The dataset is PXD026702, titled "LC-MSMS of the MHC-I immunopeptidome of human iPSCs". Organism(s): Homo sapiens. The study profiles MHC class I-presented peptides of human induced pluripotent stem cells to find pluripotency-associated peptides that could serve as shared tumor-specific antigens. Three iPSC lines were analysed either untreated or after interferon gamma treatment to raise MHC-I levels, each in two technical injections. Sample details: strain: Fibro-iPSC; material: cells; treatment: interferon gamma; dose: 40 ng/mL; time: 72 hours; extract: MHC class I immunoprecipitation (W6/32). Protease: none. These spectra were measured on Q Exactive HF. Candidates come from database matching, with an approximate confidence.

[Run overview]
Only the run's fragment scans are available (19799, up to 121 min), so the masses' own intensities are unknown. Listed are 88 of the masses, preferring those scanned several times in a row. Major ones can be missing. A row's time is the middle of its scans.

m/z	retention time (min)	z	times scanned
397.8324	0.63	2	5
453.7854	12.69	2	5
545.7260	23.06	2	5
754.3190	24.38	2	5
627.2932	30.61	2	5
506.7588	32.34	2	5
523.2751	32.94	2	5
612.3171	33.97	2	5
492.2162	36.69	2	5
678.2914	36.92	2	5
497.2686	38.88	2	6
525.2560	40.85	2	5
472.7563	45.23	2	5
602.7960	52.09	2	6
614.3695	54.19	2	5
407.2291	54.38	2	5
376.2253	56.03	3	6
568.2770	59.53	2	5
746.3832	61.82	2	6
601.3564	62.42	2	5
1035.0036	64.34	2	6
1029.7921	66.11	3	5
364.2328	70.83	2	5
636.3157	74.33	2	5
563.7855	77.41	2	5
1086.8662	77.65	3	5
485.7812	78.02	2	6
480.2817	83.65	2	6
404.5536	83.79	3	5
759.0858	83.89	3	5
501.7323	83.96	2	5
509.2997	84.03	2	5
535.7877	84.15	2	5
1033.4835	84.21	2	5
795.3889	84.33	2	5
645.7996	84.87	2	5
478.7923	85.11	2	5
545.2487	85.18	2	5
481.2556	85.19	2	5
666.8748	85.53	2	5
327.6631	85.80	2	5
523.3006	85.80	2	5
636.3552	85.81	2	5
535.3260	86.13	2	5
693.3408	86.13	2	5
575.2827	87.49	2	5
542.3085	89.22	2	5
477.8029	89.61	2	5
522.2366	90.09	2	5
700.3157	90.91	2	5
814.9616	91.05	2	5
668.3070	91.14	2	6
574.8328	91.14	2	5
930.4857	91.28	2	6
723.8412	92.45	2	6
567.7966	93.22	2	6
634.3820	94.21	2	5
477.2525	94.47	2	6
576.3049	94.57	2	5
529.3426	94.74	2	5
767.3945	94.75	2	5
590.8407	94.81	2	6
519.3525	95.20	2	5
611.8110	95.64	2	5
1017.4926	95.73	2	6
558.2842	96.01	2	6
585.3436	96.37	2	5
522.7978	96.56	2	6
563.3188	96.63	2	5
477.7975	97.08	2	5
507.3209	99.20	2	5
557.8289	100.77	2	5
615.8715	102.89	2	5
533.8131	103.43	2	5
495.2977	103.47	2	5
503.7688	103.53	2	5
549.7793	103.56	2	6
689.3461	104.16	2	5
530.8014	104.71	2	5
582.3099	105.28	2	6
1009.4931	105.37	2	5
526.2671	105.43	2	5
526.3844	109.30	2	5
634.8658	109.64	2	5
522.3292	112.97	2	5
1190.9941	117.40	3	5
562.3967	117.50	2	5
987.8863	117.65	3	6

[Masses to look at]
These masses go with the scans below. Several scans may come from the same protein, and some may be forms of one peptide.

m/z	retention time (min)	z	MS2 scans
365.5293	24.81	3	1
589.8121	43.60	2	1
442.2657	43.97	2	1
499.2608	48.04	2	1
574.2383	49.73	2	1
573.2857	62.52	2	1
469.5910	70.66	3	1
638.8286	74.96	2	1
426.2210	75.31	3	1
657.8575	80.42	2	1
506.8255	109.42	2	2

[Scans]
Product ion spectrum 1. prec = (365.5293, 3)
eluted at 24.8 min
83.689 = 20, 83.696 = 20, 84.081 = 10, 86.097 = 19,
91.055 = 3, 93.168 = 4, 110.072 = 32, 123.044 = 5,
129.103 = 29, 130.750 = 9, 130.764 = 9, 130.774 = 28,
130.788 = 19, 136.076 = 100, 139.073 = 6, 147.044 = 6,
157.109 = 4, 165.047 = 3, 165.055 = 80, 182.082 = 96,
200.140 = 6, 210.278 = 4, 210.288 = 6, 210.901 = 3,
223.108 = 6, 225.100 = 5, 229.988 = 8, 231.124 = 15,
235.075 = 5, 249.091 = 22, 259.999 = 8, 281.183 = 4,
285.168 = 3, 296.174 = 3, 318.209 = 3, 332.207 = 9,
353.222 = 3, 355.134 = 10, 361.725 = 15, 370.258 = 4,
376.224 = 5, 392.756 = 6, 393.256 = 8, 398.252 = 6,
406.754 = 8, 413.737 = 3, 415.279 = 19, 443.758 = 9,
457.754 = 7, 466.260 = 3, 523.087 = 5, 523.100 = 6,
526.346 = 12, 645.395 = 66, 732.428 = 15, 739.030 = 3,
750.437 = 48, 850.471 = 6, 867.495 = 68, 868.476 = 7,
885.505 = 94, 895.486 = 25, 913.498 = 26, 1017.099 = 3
Potential peptides: {"RQLKHSYY": "very high, 99%"}
From: Cyclin-G1 (CCNG1, P51959)
Matched peaks:
- y(1) +Y, 182.08
- b(2) +RQ, 285.17
- b(3) +L, 398.25
- b(4) +K, 526.35
- b(5)++ +H, 332.21
- b(6) +S, 750.44
- b(7) +Y, 913.50
- b(5)-H2O, 645.40
- b(6)-H2O, 732.43
- b(7)-H2O, 895.49
- a(3), 370.26
- a(7), 885.51
- internal HS, 225.10
- immonium K-NH3, 84.08
- immonium L/I, 86.10
- immonium H, 110.07
- immonium Y, 136.08

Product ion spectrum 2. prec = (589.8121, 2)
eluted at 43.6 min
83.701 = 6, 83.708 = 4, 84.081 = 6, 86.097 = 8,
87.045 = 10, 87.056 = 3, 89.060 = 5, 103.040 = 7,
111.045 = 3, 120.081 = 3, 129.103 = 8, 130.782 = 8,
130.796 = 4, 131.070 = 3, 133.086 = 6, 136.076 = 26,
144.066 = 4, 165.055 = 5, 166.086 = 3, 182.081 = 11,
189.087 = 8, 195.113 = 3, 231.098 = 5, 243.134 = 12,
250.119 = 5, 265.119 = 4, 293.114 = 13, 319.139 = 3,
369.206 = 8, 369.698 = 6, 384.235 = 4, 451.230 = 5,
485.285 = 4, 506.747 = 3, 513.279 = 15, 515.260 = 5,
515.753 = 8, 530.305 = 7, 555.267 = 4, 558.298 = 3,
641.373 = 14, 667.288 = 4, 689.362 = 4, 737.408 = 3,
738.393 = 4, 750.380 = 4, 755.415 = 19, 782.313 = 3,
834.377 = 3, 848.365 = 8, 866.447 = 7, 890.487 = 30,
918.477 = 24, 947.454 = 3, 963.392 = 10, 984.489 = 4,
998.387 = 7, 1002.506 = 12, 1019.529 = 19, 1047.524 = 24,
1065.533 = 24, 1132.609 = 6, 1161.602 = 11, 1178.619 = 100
Potential peptides: {"RLNEKNYEL": "very high, 99%"}
From: V-type proton ATPase subunit H (ATP6V1H, Q9UI12)
Matched peaks:
- b(3) +RLN, 384.24
- b(4) +E, 513.28
- b(5) +K, 641.37
- b(6) +N, 755.42
- b(7) +Y, 918.48
- b(8) +E, 1047.52
- y(2)-H2O, 243.13
- b(6)-H2O, 737.41
- b(6)-NH3, 738.39
- b(6)-H2O++, 369.21
- b(6)-NH3++, 369.70
- b(7)-NH3++, 451.23
- b(8)-H2O++, 515.26
- b(8)-NH3++, 515.75
- a(4), 485.29
- a(7), 890.49
- a(8), 1019.53
- precursor, 1178.62
- immonium K-NH3, 84.08
- immonium L/I, 86.10
- immonium N, 87.06
- immonium Y, 136.08

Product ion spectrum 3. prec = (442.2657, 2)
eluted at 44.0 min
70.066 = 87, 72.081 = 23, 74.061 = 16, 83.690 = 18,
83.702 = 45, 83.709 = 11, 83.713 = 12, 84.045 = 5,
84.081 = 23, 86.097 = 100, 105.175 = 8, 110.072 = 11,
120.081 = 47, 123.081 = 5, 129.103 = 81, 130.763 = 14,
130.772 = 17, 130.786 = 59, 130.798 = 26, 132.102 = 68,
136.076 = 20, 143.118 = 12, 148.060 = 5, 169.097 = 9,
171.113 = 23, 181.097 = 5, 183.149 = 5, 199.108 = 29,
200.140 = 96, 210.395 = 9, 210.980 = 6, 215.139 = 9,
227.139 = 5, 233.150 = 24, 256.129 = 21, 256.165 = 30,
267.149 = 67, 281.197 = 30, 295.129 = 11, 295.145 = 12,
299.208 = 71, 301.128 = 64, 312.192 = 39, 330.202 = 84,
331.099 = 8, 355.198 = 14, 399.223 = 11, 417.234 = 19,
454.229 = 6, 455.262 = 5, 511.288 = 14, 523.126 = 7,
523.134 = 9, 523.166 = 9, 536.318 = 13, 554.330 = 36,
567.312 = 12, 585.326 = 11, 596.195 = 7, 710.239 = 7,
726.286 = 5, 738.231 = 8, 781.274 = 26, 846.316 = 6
Potential peptides: {"AKVPASPTL": "very high, 99%"}
From: Transcription factor SOX-11 (SOX11, P35716)
Matched peaks:
- y(1) +L, 132.10
- y(2) +T, 233.15
- y(3) +P, 330.20
- y(4) +S, 417.23
- y(6) +PA, 585.33
- b(2) +AK, 200.14
- b(3) +V, 299.21
- b(6) +PAS, 554.33
- y(2)-H2O, 215.14
- y(3)-H2O, 312.19
- y(4)-H2O, 399.22
- y(6)-H2O, 567.31
- b(3)-H2O, 281.20
- b(6)-H2O, 536.32
- internal PA, 169.10
- internal PT-CO, 171.11
- internal PT-H2O, 181.10
- internal PT, 199.11
- internal PAS, 256.13
- internal VPAS, 355.20
- internal PASPT, 454.23
- immonium P, 70.07
- immonium V, 72.08
- immonium T, 74.06
- immonium K-NH3, 84.08
- immonium L/I, 86.10

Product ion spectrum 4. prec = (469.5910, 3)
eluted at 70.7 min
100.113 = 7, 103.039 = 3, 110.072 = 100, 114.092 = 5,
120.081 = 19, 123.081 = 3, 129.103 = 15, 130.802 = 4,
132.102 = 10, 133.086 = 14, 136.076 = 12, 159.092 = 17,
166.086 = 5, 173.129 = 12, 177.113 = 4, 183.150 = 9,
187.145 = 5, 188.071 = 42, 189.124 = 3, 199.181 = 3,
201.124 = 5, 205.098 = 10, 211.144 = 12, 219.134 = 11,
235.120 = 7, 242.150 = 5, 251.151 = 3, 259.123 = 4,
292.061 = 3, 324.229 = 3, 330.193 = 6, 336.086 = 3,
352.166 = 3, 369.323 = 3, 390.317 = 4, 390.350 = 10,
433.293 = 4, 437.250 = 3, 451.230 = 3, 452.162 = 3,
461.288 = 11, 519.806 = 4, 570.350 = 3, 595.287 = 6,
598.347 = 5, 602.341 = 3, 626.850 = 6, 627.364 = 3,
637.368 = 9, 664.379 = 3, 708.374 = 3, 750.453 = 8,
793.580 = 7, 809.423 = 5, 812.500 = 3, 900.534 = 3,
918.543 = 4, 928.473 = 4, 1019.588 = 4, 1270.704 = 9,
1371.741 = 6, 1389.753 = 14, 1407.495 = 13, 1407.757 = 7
Potential peptides: {"HPLLHTIKDFW": "very high, 99%"}
From: Receptor-type tyrosine-protein phosphatase zeta (PTPRZ1, P23471)
Matched peaks:
- y(1) +W, 205.10
- y(2) +F, 352.17
- y(4) +KD, 595.29
- y(5) +I, 708.37
- y(6) +T, 809.42
- b(2) +HP, 235.12
- b(4) +LL, 461.29
- b(5) +H, 598.35
- y(7)-H2O, 928.47
- b(3)-H2O, 330.19
- a(4), 433.29
- a(5), 570.35
- internal PLL, 324.23
- immonium H, 110.07
- immonium F, 120.08
- immonium W, 159.09

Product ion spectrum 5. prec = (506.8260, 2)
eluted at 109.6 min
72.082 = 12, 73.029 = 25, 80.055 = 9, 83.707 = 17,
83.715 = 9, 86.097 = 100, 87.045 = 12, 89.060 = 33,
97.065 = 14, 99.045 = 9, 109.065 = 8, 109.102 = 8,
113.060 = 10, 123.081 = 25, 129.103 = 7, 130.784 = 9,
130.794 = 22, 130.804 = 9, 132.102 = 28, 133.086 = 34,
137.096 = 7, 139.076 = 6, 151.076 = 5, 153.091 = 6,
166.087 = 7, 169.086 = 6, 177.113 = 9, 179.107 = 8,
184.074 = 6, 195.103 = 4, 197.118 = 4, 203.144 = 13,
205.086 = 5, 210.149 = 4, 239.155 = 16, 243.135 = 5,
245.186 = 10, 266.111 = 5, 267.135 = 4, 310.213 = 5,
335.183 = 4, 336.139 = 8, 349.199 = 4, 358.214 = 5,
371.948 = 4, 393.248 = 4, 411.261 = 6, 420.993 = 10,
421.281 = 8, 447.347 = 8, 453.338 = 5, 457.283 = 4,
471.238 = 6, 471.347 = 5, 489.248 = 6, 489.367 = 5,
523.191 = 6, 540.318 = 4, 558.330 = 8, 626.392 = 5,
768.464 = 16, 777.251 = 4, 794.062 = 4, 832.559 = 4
Potential peptides: {"FPLVTPLLL": "moderate, 80%"}
From: Receptor-type tyrosine-protein phosphatase zeta (PTPRZ1, P23471), if the peptide is right
Matched peaks:
- y(1) +L, 132.10
- y(2) +L, 245.19
- b(3) +FPL, 358.21
- b(4) +V, 457.28
- b(5) +T, 558.33
- b(7) +PL, 768.46
- b(5)-H2O, 540.32
- internal PLV, 310.21
- internal PLVT, 411.26
- immonium V, 72.08
- immonium L/I, 86.10

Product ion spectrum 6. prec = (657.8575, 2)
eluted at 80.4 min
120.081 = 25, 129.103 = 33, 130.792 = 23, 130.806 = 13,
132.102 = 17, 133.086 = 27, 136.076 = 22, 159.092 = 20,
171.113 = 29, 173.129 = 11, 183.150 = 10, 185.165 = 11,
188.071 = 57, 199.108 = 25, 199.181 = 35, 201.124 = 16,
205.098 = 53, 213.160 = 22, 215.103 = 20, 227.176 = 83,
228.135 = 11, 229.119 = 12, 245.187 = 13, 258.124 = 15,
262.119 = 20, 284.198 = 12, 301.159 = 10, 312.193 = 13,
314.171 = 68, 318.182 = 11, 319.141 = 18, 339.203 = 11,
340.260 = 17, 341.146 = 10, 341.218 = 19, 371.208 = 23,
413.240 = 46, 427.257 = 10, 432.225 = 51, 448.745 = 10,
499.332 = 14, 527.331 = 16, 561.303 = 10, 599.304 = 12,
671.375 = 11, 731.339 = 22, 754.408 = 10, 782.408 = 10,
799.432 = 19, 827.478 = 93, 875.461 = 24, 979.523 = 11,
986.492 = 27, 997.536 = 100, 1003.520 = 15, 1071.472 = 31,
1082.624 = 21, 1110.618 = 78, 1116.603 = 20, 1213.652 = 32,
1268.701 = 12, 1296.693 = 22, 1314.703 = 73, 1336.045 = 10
Potential peptides: {"TPIQNSLKDLW": "very high, 99%"}
From: Helicase-like transcription factor (HLTF, Q14527)
Matched peaks:
- y(1) +W, 205.10
- y(2) +L, 318.18
- y(4) +KD, 561.30
- y(7) +NSL, 875.46
- y(8) +Q, 1003.52
- y(9) +I, 1116.60
- y(10) +P, 1213.65
- b(2) +TP, 199.11
- b(3) +I, 312.19
- b(7), 754.41
- b(9) +KD, 997.54
- b(10) +L, 1110.62
- y(8)-NH3, 986.49
- b(9)-H2O, 979.52
- a(2), 171.11
- a(3), 284.20
- a(10), 1082.62
- precursor, 1314.70
- internal PIQ, 339.20
- immonium W, 159.09

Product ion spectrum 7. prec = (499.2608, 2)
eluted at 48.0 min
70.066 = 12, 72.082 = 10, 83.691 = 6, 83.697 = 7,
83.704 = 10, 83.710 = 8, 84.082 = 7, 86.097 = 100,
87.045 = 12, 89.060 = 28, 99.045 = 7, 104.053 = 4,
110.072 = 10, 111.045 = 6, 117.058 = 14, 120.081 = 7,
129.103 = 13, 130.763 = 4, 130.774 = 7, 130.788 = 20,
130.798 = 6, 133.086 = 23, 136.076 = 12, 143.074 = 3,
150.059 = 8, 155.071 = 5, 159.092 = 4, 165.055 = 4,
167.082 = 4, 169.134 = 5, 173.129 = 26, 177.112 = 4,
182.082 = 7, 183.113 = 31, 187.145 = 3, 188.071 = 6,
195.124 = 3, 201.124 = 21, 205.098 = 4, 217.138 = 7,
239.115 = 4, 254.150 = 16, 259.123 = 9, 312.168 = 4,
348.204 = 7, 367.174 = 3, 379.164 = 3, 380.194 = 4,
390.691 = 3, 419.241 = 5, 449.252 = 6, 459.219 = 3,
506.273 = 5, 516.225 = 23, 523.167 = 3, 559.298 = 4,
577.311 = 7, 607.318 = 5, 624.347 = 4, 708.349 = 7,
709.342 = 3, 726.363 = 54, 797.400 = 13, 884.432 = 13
Potential peptides: {"LSAPIHTQM": "very high, 99%"}
From: Outer kinetochore KNL1 complex subunit KNL1 (KNL1, Q8NG31)
Matched peaks:
- y(1) +M, 150.06
- y(3) +TQ, 379.16
- y(4) +H, 516.23
- y(6) +PI, 726.36
- y(7) +A, 797.40
- y(8) +S, 884.43
- b(2) +LS, 201.12
- y(6)-H2O, 708.35
- y(6)-NH3, 709.34
- y(7)-NH3++, 390.69
- b(2)-H2O, 183.11
- b(3)-H2O, 254.15
- a(2), 173.13
- internal HT, 239.12
- internal PIH, 348.20
- internal HTQ, 367.17
- internal APIH, 419.24
- internal PIHT, 449.25
- internal PIHTQ, 577.31
- immonium P, 70.07
- immonium L/I, 86.10
- immonium M, 104.05
- immonium H, 110.07

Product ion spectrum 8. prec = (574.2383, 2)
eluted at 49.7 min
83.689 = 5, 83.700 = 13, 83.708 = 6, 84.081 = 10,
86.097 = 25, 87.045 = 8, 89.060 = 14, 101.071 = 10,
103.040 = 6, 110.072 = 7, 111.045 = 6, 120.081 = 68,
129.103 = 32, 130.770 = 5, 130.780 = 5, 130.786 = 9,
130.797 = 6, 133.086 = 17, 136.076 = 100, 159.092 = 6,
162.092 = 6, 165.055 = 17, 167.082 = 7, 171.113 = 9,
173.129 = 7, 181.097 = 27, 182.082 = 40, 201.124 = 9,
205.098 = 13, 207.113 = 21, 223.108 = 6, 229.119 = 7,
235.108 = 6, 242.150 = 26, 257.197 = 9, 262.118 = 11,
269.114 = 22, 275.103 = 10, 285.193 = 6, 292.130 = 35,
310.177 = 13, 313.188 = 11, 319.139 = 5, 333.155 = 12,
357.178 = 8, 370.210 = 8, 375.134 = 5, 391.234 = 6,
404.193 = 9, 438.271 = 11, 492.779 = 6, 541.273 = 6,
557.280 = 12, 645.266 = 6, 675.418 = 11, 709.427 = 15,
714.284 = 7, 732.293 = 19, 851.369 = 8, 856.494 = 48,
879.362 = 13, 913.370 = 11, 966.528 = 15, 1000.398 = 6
Potential peptides: {"FSSSHEGFSY": "very high, 99%"}
From: ETS translocation variant 5 (ETV5, P41161)
Matched peaks:
- y(1) +Y, 182.08
- y(2) +S, 269.11
- y(8), 913.37
- y(9) +S, 1000.40
- b(2) +FS, 235.11
- b(7), 732.29
- b(8) +F, 879.36
- b(7)-H2O, 714.28
- a(2), 207.11
- a(8), 851.37
- internal GFS, 292.13
- immonium H, 110.07
- immonium F, 120.08
- immonium Y, 136.08

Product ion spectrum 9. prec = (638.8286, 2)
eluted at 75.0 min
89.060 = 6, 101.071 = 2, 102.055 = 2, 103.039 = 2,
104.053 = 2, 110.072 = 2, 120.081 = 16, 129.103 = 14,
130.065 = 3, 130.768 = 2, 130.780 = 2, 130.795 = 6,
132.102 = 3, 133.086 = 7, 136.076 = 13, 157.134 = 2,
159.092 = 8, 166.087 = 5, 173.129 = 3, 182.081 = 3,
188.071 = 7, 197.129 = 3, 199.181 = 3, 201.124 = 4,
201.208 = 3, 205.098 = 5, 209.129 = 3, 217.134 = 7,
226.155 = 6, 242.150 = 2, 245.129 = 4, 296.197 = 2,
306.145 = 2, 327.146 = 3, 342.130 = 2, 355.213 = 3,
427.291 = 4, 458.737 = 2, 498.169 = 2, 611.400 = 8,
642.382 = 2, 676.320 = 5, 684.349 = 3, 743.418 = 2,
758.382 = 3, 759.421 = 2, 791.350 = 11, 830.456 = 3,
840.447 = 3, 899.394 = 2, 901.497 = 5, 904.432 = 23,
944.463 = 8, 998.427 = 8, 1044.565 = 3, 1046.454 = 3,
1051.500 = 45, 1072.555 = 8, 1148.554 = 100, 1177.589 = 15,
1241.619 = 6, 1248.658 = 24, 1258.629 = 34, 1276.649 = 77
Potential peptides: {"KPFIDREWW": "very high, 99%"}
From: Helicase-like transcription factor (HLTF, Q14527)
Matched peaks:
- y(1) +W, 205.10
- y(4) +REW, 676.32
- y(5) +D, 791.35
- y(6) +I, 904.43
- y(7) +F, 1051.50
- y(8) +P, 1148.55
- b(2) +KP, 226.16
- b(8), 1072.56
- b(2)-NH3, 209.13
- b(3)-H2O, 355.21
- a(8), 1044.57
- precursor, 1276.65
- internal PF-CO, 217.13
- internal PF, 245.13
- internal PFIDRE, 758.38
- immonium E, 102.06
- immonium F, 120.08
- immonium W, 159.09

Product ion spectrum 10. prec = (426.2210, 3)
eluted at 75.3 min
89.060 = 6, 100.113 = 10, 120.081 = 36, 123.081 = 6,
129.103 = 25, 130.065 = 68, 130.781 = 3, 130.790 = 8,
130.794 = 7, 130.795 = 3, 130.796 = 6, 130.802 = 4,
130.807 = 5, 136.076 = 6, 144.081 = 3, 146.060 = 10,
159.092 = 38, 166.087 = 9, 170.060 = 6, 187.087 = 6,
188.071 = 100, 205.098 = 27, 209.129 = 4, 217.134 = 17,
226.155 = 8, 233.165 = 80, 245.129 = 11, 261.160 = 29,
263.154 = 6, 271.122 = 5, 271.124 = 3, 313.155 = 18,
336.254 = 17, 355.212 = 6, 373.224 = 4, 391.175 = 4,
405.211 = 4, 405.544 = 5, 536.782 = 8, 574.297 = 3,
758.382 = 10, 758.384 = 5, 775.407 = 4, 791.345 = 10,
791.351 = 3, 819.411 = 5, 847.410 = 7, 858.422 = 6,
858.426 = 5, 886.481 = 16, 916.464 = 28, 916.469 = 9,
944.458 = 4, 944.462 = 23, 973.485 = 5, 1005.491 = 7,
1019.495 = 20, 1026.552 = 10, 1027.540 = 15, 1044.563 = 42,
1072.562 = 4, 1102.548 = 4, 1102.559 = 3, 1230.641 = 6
Same neutral mass as scan 9, in a different charge state and at about the same time. Shared peaks include that scan's b(2), b(8), y(1) and y(5).
Potential peptides: {"KPFIDREWW": "very high, 99%"}
From: Helicase-like transcription factor (HLTF, Q14527)
Matched peaks:
- y(1) +W, 205.10
- y(2) +W, 391.18
- y(5) +DRE, 791.35
- b(2) +KP, 226.16
- b(3) +F, 373.22
- b(7), 886.48
- b(8) +W, 1072.56
- b(8)++, 536.78
- y(1)-H2O, 187.09
- b(2)-NH3, 209.13
- b(3)-H2O, 355.21
- a(8), 1044.56
- immonium F, 120.08
- immonium W, 159.09

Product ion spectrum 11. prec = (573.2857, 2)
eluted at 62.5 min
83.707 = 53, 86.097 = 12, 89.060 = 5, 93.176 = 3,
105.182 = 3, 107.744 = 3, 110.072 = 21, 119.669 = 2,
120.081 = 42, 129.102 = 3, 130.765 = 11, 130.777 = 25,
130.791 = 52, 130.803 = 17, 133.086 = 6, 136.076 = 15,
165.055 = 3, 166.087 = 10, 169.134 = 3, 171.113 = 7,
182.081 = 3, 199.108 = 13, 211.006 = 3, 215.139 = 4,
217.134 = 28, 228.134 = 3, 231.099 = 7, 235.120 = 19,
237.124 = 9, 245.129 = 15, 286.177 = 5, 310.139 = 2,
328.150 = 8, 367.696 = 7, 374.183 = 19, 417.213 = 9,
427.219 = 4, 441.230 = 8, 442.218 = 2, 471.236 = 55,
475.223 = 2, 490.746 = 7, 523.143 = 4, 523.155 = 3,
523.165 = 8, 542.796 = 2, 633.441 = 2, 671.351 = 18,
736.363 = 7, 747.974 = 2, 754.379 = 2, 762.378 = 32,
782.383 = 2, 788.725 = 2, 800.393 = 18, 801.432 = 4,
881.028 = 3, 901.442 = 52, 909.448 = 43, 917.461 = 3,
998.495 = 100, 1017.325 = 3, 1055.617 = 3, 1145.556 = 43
Potential peptides: {"FPTEVTPHAF": "very high, 99%"}
From: Receptor-type tyrosine-protein phosphatase zeta (PTPRZ1, P23471)
Matched peaks:
- y(1) +F, 166.09
- y(2) +A, 237.12
- y(3) +H, 374.18
- y(4) +P, 471.24
- y(6) +VT, 671.35
- y(7) +E, 800.39
- y(8) +T, 901.44
- y(9) +P, 998.50
- b(2) +FP, 245.13
- b(4) +TE, 475.22
- b(8), 909.45
- b(9)++ +A, 490.75
- y(7)-H2O, 782.38
- y(8)-H2O++, 442.22
- b(7)-H2O, 754.38
- a(2), 217.13
- precursor, 1145.56
- internal PT-CO, 171.11
- internal PT, 199.11
- internal TE, 231.10
- internal PH, 235.12
- internal PTE-H2O, 310.14
- internal PTE, 328.15
- internal PTEV, 427.22
- immonium H, 110.07
- immonium F, 120.08

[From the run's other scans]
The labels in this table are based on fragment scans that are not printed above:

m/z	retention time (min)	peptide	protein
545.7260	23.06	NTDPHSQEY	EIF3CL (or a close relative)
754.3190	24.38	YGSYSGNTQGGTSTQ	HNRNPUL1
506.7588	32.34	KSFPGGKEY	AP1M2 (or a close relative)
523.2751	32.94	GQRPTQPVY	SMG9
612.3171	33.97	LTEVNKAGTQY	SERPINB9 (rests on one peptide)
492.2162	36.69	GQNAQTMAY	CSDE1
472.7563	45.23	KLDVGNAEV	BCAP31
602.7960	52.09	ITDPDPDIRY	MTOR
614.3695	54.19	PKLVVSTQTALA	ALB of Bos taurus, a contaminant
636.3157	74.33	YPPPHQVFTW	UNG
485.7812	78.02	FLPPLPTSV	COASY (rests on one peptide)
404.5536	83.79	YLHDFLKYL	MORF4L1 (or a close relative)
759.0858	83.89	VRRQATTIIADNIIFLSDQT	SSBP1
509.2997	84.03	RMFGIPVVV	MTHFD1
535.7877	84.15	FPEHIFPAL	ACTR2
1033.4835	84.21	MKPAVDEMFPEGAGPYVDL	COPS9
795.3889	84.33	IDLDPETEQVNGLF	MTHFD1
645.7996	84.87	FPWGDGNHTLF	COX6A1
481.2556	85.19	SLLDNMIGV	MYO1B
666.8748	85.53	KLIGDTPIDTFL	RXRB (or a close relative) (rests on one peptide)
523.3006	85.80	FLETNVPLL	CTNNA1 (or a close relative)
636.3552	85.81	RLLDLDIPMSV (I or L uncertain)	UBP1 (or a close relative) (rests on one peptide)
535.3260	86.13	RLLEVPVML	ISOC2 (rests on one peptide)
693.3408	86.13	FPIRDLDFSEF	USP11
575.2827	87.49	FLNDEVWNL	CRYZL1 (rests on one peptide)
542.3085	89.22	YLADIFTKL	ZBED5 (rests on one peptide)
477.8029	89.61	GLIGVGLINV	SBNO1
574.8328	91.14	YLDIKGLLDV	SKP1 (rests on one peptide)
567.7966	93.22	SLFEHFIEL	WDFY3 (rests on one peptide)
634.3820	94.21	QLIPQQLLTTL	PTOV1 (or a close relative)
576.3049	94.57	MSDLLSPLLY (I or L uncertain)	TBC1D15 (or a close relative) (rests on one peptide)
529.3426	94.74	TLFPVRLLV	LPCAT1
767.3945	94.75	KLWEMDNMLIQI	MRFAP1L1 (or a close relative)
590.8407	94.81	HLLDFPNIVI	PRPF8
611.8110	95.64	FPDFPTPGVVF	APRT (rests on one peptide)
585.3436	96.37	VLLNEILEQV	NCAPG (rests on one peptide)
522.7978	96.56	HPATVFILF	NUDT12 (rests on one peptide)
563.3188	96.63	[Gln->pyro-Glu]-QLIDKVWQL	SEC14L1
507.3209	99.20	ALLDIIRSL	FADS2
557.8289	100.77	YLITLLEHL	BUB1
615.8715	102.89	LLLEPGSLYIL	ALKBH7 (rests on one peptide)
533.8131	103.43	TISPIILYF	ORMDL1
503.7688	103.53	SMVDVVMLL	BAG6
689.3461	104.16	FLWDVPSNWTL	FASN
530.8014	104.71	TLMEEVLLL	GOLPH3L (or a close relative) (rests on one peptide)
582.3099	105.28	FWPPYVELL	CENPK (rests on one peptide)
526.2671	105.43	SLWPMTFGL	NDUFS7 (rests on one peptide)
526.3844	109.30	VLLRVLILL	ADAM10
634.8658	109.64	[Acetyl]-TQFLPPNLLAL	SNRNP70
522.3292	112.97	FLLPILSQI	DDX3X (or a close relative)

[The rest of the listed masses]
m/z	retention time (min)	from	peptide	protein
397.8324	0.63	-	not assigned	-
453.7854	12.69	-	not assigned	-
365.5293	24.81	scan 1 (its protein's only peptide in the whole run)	RQLKHSYY	CCNG1 (rests on one peptide)
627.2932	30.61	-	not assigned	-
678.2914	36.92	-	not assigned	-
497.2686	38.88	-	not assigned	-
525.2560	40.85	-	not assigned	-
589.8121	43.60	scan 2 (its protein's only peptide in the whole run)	RLNEKNYEL	ATP6V1H (rests on one peptide)
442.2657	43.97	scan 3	AKVPASPTL	SOX11
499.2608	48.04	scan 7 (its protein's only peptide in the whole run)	LSAPIHTQM	KNL1 (rests on one peptide)
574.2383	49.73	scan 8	FSSSHEGFSY	ETV5
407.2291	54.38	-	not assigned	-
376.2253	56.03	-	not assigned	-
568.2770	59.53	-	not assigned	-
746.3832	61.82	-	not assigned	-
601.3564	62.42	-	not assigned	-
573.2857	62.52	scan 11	FPTEVTPHAF	PTPRZ1
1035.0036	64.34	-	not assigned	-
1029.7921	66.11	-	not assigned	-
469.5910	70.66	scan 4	HPLLHTIKDFW	PTPRZ1
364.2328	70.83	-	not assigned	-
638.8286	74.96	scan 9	KPFIDREWW	HLTF
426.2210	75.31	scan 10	KPFIDREWW	HLTF
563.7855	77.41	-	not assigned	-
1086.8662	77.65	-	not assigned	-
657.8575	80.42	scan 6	TPIQNSLKDLW	HLTF
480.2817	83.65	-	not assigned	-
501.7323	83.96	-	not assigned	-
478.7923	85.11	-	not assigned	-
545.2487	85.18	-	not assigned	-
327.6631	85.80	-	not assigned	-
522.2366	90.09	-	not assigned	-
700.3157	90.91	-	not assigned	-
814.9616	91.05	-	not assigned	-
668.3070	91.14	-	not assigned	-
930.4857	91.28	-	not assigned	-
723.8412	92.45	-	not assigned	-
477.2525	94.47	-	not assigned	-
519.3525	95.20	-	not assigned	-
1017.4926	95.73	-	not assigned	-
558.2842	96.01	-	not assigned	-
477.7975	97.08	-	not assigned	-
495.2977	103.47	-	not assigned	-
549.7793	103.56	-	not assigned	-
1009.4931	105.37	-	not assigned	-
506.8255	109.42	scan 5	FPLVTPLLL (uncertain)	PTPRZ1, if the peptide is right
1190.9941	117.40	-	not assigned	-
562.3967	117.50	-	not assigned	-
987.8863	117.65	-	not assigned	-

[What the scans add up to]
- Scans 4 and 11: 2 peptides of Receptor-type tyrosine-protein phosphatase zeta (PTPRZ1, P23471). These scans cover residues 719-728 and 2097-2107 of its 2315 residues. Scan 5 may belong here too.
- Scans 6, 9 and 10: 2 peptides of Helicase-like transcription factor (HLTF, Q14527). These scans cover residues 587-597 and 606-614 of its 1009 residues.